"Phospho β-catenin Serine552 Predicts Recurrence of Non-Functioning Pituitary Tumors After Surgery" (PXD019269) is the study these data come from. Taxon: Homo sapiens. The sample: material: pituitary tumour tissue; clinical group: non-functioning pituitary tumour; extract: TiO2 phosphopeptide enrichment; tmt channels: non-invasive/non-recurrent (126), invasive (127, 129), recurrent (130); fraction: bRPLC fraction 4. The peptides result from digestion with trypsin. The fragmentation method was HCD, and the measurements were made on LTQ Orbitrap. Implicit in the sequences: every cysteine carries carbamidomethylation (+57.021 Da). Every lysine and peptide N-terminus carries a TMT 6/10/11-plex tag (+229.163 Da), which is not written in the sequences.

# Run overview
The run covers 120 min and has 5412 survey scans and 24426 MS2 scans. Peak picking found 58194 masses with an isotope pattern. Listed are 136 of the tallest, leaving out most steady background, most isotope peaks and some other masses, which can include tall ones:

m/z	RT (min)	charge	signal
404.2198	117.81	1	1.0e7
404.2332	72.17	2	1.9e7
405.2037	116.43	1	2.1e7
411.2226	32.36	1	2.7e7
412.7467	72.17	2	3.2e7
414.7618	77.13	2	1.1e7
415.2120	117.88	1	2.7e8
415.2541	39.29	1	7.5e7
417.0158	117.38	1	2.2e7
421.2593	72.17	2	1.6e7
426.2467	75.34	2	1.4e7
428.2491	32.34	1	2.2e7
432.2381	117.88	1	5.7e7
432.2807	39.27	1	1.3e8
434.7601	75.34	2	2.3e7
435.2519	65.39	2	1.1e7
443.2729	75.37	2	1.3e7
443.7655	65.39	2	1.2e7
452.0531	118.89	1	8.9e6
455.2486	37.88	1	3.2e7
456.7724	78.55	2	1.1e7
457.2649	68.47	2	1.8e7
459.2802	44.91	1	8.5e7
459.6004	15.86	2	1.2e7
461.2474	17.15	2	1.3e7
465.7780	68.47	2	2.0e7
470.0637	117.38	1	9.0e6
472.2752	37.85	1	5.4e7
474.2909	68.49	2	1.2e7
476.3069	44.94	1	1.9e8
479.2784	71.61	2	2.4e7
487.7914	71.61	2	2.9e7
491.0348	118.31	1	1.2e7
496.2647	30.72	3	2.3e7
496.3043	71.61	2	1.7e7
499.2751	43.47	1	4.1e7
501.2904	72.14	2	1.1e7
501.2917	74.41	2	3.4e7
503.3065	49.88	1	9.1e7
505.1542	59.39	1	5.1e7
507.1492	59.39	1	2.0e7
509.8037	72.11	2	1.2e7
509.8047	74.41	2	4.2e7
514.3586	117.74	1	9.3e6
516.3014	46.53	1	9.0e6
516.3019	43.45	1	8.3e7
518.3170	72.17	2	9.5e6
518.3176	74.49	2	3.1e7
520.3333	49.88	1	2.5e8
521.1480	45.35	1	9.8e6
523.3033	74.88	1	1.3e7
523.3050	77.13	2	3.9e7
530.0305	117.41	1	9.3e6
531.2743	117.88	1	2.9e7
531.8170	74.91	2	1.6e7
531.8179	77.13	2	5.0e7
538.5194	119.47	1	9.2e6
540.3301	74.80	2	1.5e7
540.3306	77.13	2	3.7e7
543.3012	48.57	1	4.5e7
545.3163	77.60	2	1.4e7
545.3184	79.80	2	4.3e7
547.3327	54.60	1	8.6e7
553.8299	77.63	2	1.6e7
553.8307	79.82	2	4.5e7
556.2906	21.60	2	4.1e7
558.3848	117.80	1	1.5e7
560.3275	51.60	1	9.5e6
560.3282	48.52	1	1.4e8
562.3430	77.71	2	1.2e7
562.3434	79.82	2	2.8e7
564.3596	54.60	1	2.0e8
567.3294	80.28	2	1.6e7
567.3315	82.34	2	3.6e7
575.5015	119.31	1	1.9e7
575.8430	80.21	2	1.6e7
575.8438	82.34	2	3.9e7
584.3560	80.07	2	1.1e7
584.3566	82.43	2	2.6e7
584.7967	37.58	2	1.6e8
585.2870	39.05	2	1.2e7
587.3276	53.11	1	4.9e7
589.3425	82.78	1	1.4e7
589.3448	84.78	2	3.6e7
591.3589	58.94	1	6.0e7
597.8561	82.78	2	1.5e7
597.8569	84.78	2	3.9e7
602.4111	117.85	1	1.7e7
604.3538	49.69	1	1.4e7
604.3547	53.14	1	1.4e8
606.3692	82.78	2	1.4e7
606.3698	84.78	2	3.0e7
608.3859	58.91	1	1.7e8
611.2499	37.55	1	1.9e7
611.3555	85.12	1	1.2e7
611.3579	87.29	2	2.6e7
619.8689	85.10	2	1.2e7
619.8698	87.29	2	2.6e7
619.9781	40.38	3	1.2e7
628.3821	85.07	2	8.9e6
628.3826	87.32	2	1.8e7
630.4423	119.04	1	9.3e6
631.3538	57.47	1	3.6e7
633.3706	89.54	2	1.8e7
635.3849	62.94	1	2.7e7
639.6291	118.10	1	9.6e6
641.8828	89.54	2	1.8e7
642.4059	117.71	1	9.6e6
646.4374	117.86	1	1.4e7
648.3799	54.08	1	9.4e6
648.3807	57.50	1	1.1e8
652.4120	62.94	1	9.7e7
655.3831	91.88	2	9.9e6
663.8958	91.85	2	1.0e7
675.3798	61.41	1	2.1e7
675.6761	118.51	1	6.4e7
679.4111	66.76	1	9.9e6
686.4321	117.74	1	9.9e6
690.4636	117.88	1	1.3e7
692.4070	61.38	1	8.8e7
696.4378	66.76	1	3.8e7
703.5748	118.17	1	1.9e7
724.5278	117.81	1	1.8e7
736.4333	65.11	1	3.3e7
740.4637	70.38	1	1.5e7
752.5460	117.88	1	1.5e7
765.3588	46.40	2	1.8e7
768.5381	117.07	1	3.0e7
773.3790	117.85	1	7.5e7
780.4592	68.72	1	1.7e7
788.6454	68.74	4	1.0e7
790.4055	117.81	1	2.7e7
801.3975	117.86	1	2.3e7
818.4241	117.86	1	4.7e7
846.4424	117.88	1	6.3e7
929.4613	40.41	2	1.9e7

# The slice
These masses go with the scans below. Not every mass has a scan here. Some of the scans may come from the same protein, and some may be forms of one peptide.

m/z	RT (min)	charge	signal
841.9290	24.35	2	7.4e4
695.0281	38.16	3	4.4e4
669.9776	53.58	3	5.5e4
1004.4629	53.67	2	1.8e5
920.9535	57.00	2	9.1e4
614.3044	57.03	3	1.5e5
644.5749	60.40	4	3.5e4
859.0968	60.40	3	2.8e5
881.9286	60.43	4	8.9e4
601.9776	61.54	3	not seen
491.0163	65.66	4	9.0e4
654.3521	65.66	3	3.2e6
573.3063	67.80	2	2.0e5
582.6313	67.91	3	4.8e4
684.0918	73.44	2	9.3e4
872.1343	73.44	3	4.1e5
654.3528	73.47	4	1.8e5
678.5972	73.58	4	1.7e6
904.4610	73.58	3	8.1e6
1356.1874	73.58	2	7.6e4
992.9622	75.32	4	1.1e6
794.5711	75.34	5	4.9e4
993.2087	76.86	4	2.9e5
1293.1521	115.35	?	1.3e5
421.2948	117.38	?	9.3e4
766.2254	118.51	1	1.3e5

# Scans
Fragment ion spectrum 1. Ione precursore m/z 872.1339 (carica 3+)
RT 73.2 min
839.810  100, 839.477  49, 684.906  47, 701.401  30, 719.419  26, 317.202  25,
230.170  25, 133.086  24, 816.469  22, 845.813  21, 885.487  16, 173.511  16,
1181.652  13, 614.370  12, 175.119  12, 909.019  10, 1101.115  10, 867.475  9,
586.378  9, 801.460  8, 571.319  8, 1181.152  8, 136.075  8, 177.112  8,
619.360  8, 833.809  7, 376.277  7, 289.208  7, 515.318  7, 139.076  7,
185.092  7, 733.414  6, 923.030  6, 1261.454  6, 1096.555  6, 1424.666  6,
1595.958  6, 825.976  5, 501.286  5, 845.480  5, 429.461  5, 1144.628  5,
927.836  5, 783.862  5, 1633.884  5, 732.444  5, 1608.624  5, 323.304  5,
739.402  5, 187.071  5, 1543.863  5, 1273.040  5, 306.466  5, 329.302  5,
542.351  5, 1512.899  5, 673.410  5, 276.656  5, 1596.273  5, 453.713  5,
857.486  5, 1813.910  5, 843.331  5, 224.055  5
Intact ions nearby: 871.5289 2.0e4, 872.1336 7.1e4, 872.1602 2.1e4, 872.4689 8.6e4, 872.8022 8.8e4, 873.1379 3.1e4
Peptide matches:
* SPSLSPSPPS(ph)PLEKTPLGER: almost certain, 98%
Protein: Microtubule-associated protein 1B (MAP1B, P46821)
Ion assignments:
y1	175.119
whole tag	230.170
a1	289.208
b1	317.202
b3	501.286
y7^2	515.318
y5	571.319
a4	586.378
b4	614.370
a5	673.410
y10^2	684.906
b5	701.401
y11-98^2	719.419
y13-98^2	816.469
parent-98^3	839.477
parent-98^3 iso1	839.810
a7	857.486
b7-18	867.475
b7	885.487
b14-98^2	923.030

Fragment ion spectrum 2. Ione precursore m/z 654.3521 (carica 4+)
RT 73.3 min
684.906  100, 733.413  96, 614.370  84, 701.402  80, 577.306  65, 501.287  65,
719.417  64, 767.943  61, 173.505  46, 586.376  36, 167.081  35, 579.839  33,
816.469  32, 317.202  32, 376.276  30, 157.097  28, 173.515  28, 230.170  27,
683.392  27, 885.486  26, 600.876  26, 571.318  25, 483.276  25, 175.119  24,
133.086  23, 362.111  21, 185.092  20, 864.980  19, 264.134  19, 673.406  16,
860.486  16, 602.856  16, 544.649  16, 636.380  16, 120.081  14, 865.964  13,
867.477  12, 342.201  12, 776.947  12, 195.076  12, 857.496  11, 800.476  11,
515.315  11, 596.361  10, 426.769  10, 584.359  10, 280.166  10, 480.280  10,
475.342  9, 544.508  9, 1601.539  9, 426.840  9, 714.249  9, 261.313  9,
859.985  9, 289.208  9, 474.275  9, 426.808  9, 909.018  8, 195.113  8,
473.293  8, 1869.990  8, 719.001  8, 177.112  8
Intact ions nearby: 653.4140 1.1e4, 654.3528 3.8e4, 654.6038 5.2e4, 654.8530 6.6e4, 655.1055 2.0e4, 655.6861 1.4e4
Same neutral mass as scan 1, in a different charge state and at about the same time. Recurring here: that scan's b3, b4, b5, b7, y1, y5, y7^2 and y10^2.
Peptide matches:
* SPSLSPSPPS(ph)PLEKTPLGER: almost certain, 99%
Protein: Microtubule-associated protein 1B (MAP1B, P46821)
Ion assignments:
PS-28 internal	157.097
PS-18 internal	167.081
y1	175.119
PS internal	185.092
PP internal	195.113
whole tag	230.170
a1	289.208
b1	317.202
PPS(ph) internal	362.111
a3	473.293
b3-18	483.276
b3	501.287
y7^2	515.315
y5	571.318
y13^3	577.306
y8^2	579.839
a4	586.376
b4-18	596.361
b4	614.370
y9^2	636.380
a5	673.406
b5-18	683.392
y10^2	684.906
b5	701.402
y11-98^2	719.417
y12-98^2	767.943
y13-98^2	816.469
a7	857.496
y14-98^2	859.985
y14-98^2 iso1	860.486
b7-18	867.477
b7	885.486

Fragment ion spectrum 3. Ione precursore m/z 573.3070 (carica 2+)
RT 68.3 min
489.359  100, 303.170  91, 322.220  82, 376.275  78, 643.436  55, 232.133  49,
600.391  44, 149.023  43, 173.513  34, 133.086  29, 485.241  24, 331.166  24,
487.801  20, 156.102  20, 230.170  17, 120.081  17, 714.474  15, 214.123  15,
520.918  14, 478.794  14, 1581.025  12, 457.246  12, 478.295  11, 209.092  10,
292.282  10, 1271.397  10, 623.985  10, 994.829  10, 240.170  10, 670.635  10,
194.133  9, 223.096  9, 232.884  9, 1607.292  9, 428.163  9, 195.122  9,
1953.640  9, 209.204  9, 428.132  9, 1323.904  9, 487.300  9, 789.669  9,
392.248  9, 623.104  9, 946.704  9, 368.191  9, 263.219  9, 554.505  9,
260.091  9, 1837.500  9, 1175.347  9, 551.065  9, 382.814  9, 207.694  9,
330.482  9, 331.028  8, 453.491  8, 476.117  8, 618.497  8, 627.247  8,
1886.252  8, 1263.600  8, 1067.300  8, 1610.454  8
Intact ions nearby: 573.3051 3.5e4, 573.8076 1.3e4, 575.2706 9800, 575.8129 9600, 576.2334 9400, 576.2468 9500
Peptide matches: unknown

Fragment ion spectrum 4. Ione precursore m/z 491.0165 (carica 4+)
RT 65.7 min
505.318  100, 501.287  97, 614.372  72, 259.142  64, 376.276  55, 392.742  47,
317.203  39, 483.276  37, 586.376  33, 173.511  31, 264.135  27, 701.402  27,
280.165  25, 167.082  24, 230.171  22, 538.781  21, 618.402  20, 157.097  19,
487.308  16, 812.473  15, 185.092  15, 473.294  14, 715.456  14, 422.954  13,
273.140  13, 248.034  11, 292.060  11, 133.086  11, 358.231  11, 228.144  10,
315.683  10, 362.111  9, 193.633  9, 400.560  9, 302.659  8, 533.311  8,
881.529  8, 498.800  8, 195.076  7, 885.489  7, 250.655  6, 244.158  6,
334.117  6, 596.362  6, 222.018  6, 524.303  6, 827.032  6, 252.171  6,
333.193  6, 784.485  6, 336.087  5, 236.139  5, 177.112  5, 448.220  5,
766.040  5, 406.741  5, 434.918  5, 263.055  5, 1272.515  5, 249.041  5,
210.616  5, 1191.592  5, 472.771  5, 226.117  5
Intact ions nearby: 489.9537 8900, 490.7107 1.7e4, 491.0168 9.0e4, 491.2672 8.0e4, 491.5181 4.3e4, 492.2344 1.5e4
Compared with scan 2, this peptide measures about 653.34 Da lighter. The peaks in common include that scan's b1, b3, b4, b5 and b7. Shifted by that mass, divided by the ion's charge: that scan's y10^2 to 358.231 (y4^2 here).
Peptide matches:
* SPSLSPSPPS(ph)PLEK: highly likely, 95%
Protein: Microtubule-associated protein 1B (MAP1B, P46821)
Ion assignments:
PS-28 internal	157.097
PS-18 internal	167.082
PS internal	185.092
whole tag	230.171
y2-18^2	244.158
b1	317.203
y4^2	358.231
PPS(ph) internal	362.111
y1	376.276
y5-98^2	392.742
a3	473.294
b3-18	483.276
y2-18	487.308
b3	501.287
y2	505.318
y8-98^2	533.311
y7^2	538.781
a4	586.376
b4-18	596.362
b4	614.372
y3	618.402
b5	701.402
y4	715.456
y6-98	881.529
b7	885.489

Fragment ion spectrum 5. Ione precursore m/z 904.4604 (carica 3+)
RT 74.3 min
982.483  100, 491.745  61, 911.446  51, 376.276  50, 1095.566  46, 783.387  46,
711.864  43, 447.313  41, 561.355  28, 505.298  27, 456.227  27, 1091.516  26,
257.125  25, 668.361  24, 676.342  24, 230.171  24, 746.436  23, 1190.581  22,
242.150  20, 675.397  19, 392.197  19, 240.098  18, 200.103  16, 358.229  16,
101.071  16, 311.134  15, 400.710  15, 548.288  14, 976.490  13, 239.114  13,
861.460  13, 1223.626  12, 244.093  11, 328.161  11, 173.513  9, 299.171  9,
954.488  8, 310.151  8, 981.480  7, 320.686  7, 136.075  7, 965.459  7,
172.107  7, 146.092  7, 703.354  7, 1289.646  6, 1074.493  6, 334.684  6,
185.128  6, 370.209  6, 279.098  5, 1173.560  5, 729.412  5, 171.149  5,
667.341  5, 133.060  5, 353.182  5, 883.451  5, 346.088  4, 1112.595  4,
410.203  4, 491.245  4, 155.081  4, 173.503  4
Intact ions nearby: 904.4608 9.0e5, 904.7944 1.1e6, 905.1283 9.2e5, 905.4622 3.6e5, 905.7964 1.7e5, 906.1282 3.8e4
Peptide matches:
* QFYDQALQQAVVDDDANNAK: almost certain, 99%
Protein: CD81 antigen (CD81, P60033)
Ion assignments:
immonium Q	101.071
immonium Y	136.075
QA-28 internal	172.107
AL internal	185.128
QA internal	200.103
whole tag	230.171
LQ internal	242.150
DQ internal	244.093
QQ internal	257.125
YD internal	279.098
QAV internal	299.171
FY internal	311.134
QQA internal	328.161
DDD internal	346.088
b1	358.229
LQQ internal	370.209
y1	376.276
y2	447.313
b2	505.298
y3	561.355
b3	668.361
y4	675.397
y5-17	729.412
y5	746.436
b4	783.387
y6	861.460
a5	883.451
b5	911.446
a6	954.488
b6-17	965.459
y7	976.490
b6	982.483
y8-17	1074.493
y8	1091.516
b7	1095.566
y9-17	1173.560
y9	1190.581
b8	1223.626
y10	1289.646

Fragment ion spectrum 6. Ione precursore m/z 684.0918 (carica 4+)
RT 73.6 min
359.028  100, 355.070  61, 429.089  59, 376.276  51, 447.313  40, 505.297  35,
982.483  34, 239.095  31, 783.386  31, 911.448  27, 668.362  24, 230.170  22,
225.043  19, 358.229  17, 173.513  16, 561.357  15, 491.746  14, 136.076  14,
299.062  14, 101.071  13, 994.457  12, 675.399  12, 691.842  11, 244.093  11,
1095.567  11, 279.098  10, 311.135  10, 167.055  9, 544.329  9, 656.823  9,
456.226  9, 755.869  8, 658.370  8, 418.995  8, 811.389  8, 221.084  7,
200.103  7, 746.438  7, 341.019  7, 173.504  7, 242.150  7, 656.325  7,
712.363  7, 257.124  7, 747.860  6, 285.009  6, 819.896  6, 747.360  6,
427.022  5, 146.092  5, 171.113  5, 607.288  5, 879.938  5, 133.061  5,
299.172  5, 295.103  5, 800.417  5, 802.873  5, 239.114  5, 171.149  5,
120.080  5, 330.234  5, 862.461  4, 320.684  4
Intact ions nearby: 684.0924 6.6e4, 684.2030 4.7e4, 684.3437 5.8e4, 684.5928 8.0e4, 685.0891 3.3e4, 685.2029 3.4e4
Against scan 5, this peptide measures about 21.98 Da heavier. Shared peaks include that scan's b5, b6, b7, y1, y2, y3, y4 and y5.
Peptide matches:
* QFYDQALQQAVVDDDANNAK, carrying a sodium ion in place of a proton (+21.982 Da) at an undetermined site: highly likely, 90%
Protein: CD81 antigen (CD81, P60033)
Ion assignments:
immonium Q	101.071
immonium F	120.080
immonium Y	136.076
AV internal	171.113
QA internal	200.103
whole tag	230.170
LQ internal	242.150
DQ internal	244.093
QQ internal	257.124
YD internal	279.098
QAV internal	299.172
FY internal	311.135
a1	330.234
b1	358.229
y1	376.276
y2	447.313
b2	505.297
y3-17	544.329
y3	561.357
y10^2	656.325
y10^2 iso1	656.823
y4-17	658.370
b3	668.362
y4	675.399
y11^2	691.842
y5	746.438
y12-17^2	747.360
y12-17^2 iso1	747.860
y12^2	755.869
b4	783.386
y13-17^2	811.389
y13^2	819.896
b5	911.448
b6	982.483
b7	1095.567

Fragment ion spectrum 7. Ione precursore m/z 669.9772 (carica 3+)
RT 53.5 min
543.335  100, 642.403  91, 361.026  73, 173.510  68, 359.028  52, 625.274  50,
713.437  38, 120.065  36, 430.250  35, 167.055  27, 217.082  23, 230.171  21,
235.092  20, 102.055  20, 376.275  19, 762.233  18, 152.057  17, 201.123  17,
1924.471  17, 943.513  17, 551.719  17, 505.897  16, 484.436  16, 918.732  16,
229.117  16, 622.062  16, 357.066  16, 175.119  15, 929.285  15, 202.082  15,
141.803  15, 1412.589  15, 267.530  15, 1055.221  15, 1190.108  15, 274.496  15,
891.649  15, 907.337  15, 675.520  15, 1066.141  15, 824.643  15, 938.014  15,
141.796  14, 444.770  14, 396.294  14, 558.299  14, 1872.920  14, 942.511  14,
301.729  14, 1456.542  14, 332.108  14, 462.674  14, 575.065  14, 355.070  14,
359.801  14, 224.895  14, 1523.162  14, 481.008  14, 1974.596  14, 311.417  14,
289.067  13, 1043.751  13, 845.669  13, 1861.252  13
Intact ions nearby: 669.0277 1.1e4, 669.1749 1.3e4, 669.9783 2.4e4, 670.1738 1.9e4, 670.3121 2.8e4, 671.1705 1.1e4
Peptide matches:
* EALVANDSENSADLDDT: highly likely, 90%
Protein: Serine/threonine-protein phosphatase 2A regulatory subunit B'' subunit gamma (PPP2R3C, Q969Q6)
Ion assignments:
y1-18	102.055
y1	120.065
y2-18	217.082
whole tag	230.171
y2	235.092
y3-18	332.108
b2	430.250
b3	543.335
b4	642.403
b5	713.437
b7	942.511

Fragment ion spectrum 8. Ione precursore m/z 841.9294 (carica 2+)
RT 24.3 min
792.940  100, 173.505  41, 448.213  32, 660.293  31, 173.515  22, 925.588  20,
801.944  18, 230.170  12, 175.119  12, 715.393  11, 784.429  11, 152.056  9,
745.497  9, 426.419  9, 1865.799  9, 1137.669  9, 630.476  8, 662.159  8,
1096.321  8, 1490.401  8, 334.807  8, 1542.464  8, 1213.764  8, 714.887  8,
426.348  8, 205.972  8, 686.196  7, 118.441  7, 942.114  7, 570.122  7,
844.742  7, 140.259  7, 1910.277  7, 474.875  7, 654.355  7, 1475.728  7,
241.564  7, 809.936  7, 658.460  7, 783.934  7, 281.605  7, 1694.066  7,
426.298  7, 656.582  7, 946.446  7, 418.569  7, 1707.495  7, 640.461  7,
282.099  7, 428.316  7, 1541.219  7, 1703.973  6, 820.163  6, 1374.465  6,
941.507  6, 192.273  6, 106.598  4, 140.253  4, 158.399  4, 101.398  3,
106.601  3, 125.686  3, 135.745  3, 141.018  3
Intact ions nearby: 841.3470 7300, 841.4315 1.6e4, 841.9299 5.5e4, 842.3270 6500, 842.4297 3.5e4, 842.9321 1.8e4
Peptide matches:
* AKSPT(ph)PDGSER: almost certain, 98%
Protein: YTH domain-containing protein 1 (YTHDC1, Q96MU7)
Ion assignments:
y1	175.119
whole tag	230.170
y4	448.213
b2	658.460
y6	660.293
b3	745.497
parent-98^2	792.940
b5-98	925.588
b7-98	1137.669

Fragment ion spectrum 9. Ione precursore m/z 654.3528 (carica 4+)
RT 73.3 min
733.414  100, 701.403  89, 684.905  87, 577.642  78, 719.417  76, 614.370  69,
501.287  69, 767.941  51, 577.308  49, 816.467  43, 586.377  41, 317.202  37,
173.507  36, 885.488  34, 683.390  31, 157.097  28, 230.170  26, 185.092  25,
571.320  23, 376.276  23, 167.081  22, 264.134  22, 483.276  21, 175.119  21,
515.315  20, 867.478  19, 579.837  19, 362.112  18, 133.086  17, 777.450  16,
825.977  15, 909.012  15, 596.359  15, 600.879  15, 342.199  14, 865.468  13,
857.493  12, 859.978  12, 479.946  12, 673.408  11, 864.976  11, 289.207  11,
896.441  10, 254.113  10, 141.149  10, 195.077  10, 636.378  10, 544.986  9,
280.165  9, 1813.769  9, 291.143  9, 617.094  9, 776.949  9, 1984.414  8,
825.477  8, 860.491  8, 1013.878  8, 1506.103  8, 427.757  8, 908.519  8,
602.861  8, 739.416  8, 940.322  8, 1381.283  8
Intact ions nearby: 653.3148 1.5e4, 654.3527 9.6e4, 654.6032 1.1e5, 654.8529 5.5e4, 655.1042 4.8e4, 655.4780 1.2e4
The same neutral mass as scan 1, in a different charge state and at about the same time. Shared peaks include that scan's b3, b4, b5, b7, y1, y5, y7^2 and y10^2.
Peptide matches:
* SPSLSPSPPS(ph)PLEKTPLGER: almost certain, 99%
Protein: Microtubule-associated protein 1B (MAP1B, P46821)
Ion assignments:
PS-28 internal	157.097
PS-18 internal	167.081
y1	175.119
PS internal	185.092
whole tag	230.170
a1	289.207
b1	317.202
PPS(ph) internal	362.112
b3-18	483.276
b3	501.287
y7^2	515.315
y5	571.320
y13^3	577.308
y13^3 iso1	577.642
y8^2	579.837
a4	586.377
b4-18	596.359
b4	614.370
y9^2	636.378
a5	673.408
b5-18	683.390
y10^2	684.905
b5	701.403
y11-98^2	719.417
y12-98^2	767.941
y13-98^2	816.467
a7	857.493
y14-98^2	859.978
y14-98^2 iso1	860.491
b7-18	867.478
b7	885.488
y15-98^2	908.519
y15-98^2 iso1	909.012

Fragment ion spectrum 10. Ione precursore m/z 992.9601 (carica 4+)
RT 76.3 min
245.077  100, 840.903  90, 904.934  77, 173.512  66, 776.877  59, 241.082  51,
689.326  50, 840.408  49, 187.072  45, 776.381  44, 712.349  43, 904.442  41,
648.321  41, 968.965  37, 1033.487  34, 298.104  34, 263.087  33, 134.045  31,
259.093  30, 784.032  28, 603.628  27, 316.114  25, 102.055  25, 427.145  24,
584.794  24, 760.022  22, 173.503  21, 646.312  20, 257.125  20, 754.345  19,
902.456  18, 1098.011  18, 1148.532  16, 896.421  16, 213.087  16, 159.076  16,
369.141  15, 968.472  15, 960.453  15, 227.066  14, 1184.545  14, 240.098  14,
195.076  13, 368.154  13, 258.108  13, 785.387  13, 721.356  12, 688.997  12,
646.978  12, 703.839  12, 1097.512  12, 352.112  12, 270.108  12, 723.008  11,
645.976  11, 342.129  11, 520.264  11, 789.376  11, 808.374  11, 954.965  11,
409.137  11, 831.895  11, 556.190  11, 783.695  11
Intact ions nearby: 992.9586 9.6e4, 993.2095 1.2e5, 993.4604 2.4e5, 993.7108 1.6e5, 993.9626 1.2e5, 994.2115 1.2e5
Peptide matches:
* AACEQLHQQQQQQQEETAAATLLLQGEEEGEED: highly likely, 90%
Protein: Transcriptional activator protein Pur-alpha (PURA, Q00577)
Ion assignments:
immonium E	102.055
y1	134.045
y2-18	245.077
y2	263.087
GEE-18 internal	298.104
GEE internal	316.114
b7^2	520.264
b9^2	648.321
b10-17^2	703.839
b10^2	712.349
b11^2	776.381
b11^2 iso1	776.877
b5	789.376
b12-17^2	831.895
b12^2	840.408
b12^2 iso1	840.903
b6	902.456
b13^2	904.442
b13^2 iso1	904.934
b14^2	968.472
b16^2	1097.512
b16^2 iso1	1098.011

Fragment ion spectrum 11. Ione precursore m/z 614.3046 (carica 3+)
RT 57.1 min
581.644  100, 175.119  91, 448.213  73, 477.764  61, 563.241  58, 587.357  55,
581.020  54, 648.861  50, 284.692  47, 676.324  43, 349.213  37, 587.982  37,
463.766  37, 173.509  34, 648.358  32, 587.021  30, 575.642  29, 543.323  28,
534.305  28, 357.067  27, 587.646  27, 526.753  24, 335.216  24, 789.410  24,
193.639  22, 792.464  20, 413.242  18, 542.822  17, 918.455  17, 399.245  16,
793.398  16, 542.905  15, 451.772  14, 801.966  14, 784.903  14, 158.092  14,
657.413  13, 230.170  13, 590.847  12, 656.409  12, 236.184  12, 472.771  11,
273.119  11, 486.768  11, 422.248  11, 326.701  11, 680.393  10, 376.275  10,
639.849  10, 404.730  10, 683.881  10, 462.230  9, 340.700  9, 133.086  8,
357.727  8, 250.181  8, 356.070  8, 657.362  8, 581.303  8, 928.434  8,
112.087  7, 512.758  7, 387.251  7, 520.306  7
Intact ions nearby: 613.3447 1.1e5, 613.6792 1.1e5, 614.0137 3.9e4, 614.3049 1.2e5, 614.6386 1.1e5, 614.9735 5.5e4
Peptide matches:
* RLS(ph)EQELLDASDR: almost certain, 99%
Protein: Myosin-13 (MYH13, Q9UKX3)
Ion assignments:
immonium R-17	112.087
y1-17	158.092
y1	175.119
b1^2	193.639
whole tag	230.170
b2^2	250.181
y2-17	273.119
b3-98^2	284.692
b4-98^2	349.213
b5-98^2	413.242
y4	448.213
b5^2	462.230
b6-98^2	477.764
b6^2	526.753
b7-98^2	534.305
y5	563.241
parent-98^3	581.644
b8-98^2	590.847
y6	676.324
b10-98^2	683.881
b12-98^2	784.903
y7	789.410
y8	918.455

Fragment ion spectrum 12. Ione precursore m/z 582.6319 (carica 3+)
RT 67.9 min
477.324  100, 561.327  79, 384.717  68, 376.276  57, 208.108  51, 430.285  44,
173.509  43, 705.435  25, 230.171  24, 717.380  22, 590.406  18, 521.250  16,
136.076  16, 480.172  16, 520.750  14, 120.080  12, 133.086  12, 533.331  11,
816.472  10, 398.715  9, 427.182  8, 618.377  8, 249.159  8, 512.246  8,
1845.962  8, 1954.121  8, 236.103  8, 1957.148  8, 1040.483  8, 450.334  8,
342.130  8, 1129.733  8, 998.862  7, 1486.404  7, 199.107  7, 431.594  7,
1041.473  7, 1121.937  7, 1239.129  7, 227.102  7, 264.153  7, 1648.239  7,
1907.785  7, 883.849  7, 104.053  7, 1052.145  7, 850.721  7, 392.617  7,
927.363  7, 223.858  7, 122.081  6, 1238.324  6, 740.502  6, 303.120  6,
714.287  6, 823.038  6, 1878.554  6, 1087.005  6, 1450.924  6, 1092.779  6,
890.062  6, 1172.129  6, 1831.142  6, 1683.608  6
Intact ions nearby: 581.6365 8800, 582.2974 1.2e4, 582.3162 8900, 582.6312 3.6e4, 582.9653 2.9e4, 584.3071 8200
Peptide matches:
* SLMSS(ph)PEDLTK: highly likely, 85%
* SLMS(ph)SPEDLTK: less likely, 10%
Protein: Microtubule-associated protein 1B (MAP1B, P46821)
Ion assignments (top candidate):
immonium M	104.053
whole tag	230.171
PED internal	342.130
y1	376.276
b2	430.285
y2	477.324
a3	533.331
b3	561.327
y3	590.406
y4	705.435
b5-98	717.380
y5-18	816.472

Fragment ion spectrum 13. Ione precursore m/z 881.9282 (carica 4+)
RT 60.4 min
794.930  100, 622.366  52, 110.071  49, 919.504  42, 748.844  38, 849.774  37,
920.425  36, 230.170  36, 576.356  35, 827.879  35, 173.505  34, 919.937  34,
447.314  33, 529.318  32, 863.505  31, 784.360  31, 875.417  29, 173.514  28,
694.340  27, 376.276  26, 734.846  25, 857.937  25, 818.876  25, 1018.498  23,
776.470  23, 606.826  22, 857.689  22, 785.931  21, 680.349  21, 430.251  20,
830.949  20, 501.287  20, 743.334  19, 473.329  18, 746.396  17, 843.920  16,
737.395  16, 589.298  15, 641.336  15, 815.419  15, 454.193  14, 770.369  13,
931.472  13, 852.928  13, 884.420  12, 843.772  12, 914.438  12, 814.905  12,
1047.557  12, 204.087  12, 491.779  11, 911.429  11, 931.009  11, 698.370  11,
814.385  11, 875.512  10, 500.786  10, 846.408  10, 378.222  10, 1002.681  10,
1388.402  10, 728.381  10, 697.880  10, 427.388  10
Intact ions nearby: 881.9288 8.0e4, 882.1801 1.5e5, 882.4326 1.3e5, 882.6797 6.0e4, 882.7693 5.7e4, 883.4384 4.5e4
Peptide matches:
* QEASTGQSPEDHASLAPPLS(ph)PDHSSLEAK: almost certain, 99%
Protein: Nestin (NES, P48681)
Ion assignments:
immonium H	110.071
whole tag	230.170
y1	376.276
y2	447.314
y7-18^2	491.779
y7^2	500.786
y3	576.356
y9^2	606.826
y10-98^2	641.336
y11-98^2	697.880
y11-98^2 iso1	698.370
b5-18	728.381
b5	746.396
b12^2	748.844
y5	776.470
b13^2	784.360
y13-98^2	794.930
b14-18^2	818.876
b14^2	827.879
y13^2	843.920
y6	863.505
b15-18^2	875.417
b15^2	884.420
b16-17^2	911.429
b7-17	914.438
b16^2	919.937
b16^2 iso1	920.425
b7	931.472
b8	1018.498

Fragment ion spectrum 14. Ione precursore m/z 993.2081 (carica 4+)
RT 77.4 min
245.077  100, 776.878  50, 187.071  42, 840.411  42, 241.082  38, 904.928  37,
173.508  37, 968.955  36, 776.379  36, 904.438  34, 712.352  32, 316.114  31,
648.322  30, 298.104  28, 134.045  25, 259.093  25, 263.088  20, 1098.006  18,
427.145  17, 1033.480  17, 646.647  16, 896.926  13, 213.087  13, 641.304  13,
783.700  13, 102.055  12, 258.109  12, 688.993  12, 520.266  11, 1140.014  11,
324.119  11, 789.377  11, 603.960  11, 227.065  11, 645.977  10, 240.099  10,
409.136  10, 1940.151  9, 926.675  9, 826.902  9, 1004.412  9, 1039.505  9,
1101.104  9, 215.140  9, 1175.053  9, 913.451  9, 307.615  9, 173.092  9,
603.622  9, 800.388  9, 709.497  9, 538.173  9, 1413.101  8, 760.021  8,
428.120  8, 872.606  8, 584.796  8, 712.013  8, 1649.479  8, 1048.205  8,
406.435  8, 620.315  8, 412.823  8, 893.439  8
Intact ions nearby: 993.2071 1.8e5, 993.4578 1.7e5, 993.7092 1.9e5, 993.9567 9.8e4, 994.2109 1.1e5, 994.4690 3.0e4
Peptide matches:
* AACEQLHQQQQQQQ(deam)EETAAATLLLQGEEEGEED: about even, 45%
* AACEQLHQQQQQQ(deam)QEETAAATLLLQGEEEGEED: less likely, 30%
* AACEQLHQQQQQ(deam)QQEETAAATLLLQGEEEGEED: less likely, 5%
* AACEQLHQQQQ(deam)QQQEETAAATLLLQGEEEGEED: less likely, 5%
Protein: Transcriptional activator protein Pur-alpha (PURA, Q00577)
Ion assignments (top candidate):
immonium E	102.055
y1	134.045
y2-18	245.077
y2	263.088
GEE-18 internal	298.104
GEE internal	316.114
b7^2	520.266
b9^2	648.322
b10^2	712.352
b11^2	776.379
b11^2 iso1	776.878
b5	789.377
b12^2	840.411
b13^2	904.438
b13^2 iso1	904.928
b14^2	968.955
b15^2	1033.480
b7	1039.505
b16^2	1098.006
b17-17^2	1140.014
b18-18^2	1175.053

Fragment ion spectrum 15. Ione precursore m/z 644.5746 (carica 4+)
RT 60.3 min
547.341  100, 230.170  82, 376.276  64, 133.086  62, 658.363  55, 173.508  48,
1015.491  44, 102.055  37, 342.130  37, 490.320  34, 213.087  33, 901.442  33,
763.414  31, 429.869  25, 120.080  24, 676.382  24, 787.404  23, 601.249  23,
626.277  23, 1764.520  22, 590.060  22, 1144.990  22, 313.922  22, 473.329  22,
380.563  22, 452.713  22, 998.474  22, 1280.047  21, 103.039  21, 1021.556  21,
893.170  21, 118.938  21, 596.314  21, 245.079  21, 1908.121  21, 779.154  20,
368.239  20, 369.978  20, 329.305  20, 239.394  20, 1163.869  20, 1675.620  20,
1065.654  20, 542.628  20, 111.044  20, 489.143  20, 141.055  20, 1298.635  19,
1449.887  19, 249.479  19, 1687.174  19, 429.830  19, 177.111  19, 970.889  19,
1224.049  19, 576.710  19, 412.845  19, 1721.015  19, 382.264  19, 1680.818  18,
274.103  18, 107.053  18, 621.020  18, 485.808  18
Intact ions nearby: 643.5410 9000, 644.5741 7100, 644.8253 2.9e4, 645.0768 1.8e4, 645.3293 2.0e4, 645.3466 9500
Peptide matches:
* AIEDEGGNPDEIEITSEGNK: highly likely, 90%
Protein: Scaffold attachment factor B1 (SAFB, Q15424)
Ion assignments:
immonium E	102.055
whole tag	230.170
SEG internal	274.103
PDE internal	342.130
y1	376.276
y2	490.320
y3	547.341
b4	658.363
y4	676.382
y5	763.414
b5	787.404
b7	901.442
b8	1015.491

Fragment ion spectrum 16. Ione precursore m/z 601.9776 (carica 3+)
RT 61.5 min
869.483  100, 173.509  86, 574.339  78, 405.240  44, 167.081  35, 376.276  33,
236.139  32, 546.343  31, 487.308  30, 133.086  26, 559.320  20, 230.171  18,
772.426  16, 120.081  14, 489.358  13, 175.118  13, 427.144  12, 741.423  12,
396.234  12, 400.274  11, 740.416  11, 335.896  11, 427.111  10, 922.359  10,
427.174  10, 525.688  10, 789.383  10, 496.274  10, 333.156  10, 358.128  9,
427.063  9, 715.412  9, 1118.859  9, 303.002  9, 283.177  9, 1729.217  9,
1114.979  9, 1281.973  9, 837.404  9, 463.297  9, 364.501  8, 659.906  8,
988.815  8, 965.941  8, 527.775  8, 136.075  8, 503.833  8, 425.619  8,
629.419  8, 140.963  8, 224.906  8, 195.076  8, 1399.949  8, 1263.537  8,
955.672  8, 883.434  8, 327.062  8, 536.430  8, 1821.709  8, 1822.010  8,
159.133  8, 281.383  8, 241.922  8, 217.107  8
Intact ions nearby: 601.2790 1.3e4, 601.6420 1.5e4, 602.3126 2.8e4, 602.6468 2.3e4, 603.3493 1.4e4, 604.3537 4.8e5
Peptide matches:
* LGSSPS(ph)PPGGVSSLPR: almost certain, 98%
Protein: Transmembrane protein 74B (TMEM74B, Q9NUR3)
Ion assignments:
y1	175.118
whole tag	230.171
b2	400.274
b3	487.308
a4	546.343
y5	559.320
b4	574.339
y7	715.412
b6-98	740.416
y8	772.426
y9	869.483

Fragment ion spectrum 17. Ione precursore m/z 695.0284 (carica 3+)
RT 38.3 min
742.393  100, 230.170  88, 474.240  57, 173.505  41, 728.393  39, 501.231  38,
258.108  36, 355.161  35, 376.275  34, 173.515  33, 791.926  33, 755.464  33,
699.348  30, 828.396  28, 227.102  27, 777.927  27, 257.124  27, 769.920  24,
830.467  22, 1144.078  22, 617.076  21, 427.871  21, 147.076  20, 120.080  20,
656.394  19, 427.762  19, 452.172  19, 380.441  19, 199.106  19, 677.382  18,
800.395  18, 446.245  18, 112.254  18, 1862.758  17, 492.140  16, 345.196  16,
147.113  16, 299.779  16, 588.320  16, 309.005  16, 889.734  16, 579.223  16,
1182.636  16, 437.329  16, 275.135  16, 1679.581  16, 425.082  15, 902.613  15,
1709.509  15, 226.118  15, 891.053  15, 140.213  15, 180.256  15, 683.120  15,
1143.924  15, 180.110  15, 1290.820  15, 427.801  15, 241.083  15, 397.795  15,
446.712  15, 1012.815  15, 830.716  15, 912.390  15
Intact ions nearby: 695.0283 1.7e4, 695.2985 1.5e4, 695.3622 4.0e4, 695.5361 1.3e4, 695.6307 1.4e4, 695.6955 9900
Peptide matches:
* DEPQEPSNKVPEQQ: almost certain, 99%
Protein: Nucleoprotein TPR (TPR, P12270)
Ion assignments:
y1	147.076
whole tag	230.170
y2-18	257.124
y2-17	258.108
y2	275.135
b1	345.196
EPQ internal	355.161
a2	446.245
b2	474.240
y4	501.231
PSNK internal	656.394
b4	699.348
b9^2	742.393
PSNKV internal	755.464
b10^2	791.926
a5	800.395
b5	828.396

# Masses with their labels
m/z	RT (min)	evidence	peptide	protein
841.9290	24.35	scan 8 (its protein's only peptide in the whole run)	AKSPT(ph)PDGSER	YTHDC1 (rests on one peptide)
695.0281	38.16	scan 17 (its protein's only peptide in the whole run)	DEPQEPSNKVPEQQ	TPR (rests on one peptide)
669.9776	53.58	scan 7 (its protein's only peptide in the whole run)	EALVANDSENSADLDDT	PPP2R3C (rests on one peptide)
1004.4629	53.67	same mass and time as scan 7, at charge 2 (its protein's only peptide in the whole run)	EALVANDSENSADLDDT	PPP2R3C (rests on one peptide)
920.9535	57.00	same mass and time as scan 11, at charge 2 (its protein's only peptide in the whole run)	RLS(ph)EQELLDASDR	MYH13 (rests on one peptide)
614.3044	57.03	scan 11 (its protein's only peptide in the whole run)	RLS(ph)EQELLDASDR	MYH13 (rests on one peptide)
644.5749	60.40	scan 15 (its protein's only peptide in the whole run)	AIEDEGGNPDEIEITSEGNK	SAFB (rests on one peptide)
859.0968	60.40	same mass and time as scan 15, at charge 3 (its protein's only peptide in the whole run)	AIEDEGGNPDEIEITSEGNK	SAFB (rests on one peptide)
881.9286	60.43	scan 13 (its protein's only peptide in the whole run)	QEASTGQSPEDHASLAPPLS(ph)PDHSSLEAK	NES (rests on one peptide)
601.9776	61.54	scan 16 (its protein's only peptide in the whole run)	LGSSPS(ph)PPGGVSSLPR	TMEM74B (rests on one peptide)
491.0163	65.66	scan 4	SPSLSPSPPS(ph)PLEK	MAP1B
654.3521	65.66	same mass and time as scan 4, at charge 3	SPSLSPSPPS(ph)PLEK	MAP1B
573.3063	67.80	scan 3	unlabelled	-
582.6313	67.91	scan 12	SLMSS(ph)PEDLTK (site uncertain)	MAP1B
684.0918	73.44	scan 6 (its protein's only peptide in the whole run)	QFYDQALQQAVVDDDANNAK, carrying a sodium ion in place of a proton (+21.982 Da) at an undetermined site	CD81 (rests on one peptide)
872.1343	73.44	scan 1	SPSLSPSPPS(ph)PLEKTPLGER	MAP1B
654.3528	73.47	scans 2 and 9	SPSLSPSPPS(ph)PLEKTPLGER	MAP1B
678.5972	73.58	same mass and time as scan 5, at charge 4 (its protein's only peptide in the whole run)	QFYDQALQQAVVDDDANNAK	CD81 (rests on one peptide)
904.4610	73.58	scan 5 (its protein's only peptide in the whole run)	QFYDQALQQAVVDDDANNAK	CD81 (rests on one peptide)
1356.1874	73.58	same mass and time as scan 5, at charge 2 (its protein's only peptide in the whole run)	QFYDQALQQAVVDDDANNAK	CD81 (rests on one peptide)
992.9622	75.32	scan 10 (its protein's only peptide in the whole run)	AACEQLHQQQQQQQEETAAATLLLQGEEEGEED	PURA (rests on one peptide)
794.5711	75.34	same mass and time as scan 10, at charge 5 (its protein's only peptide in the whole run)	AACEQLHQQQQQQQEETAAATLLLQGEEEGEED	PURA (rests on one peptide)
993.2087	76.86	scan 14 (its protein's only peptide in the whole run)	AACEQLHQQQQQQQ(deam)EETAAATLLLQGEEEGEED (site uncertain)	PURA (rests on one peptide)
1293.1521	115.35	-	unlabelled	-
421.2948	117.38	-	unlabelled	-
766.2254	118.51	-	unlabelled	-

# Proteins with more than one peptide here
- Scans 1, 2, 4, 9 and 12: 3 peptides of Microtubule-associated protein 1B (MAP1B, P46821). These scans cover residues 828-838 and 1256-1275 of its 2468 residues.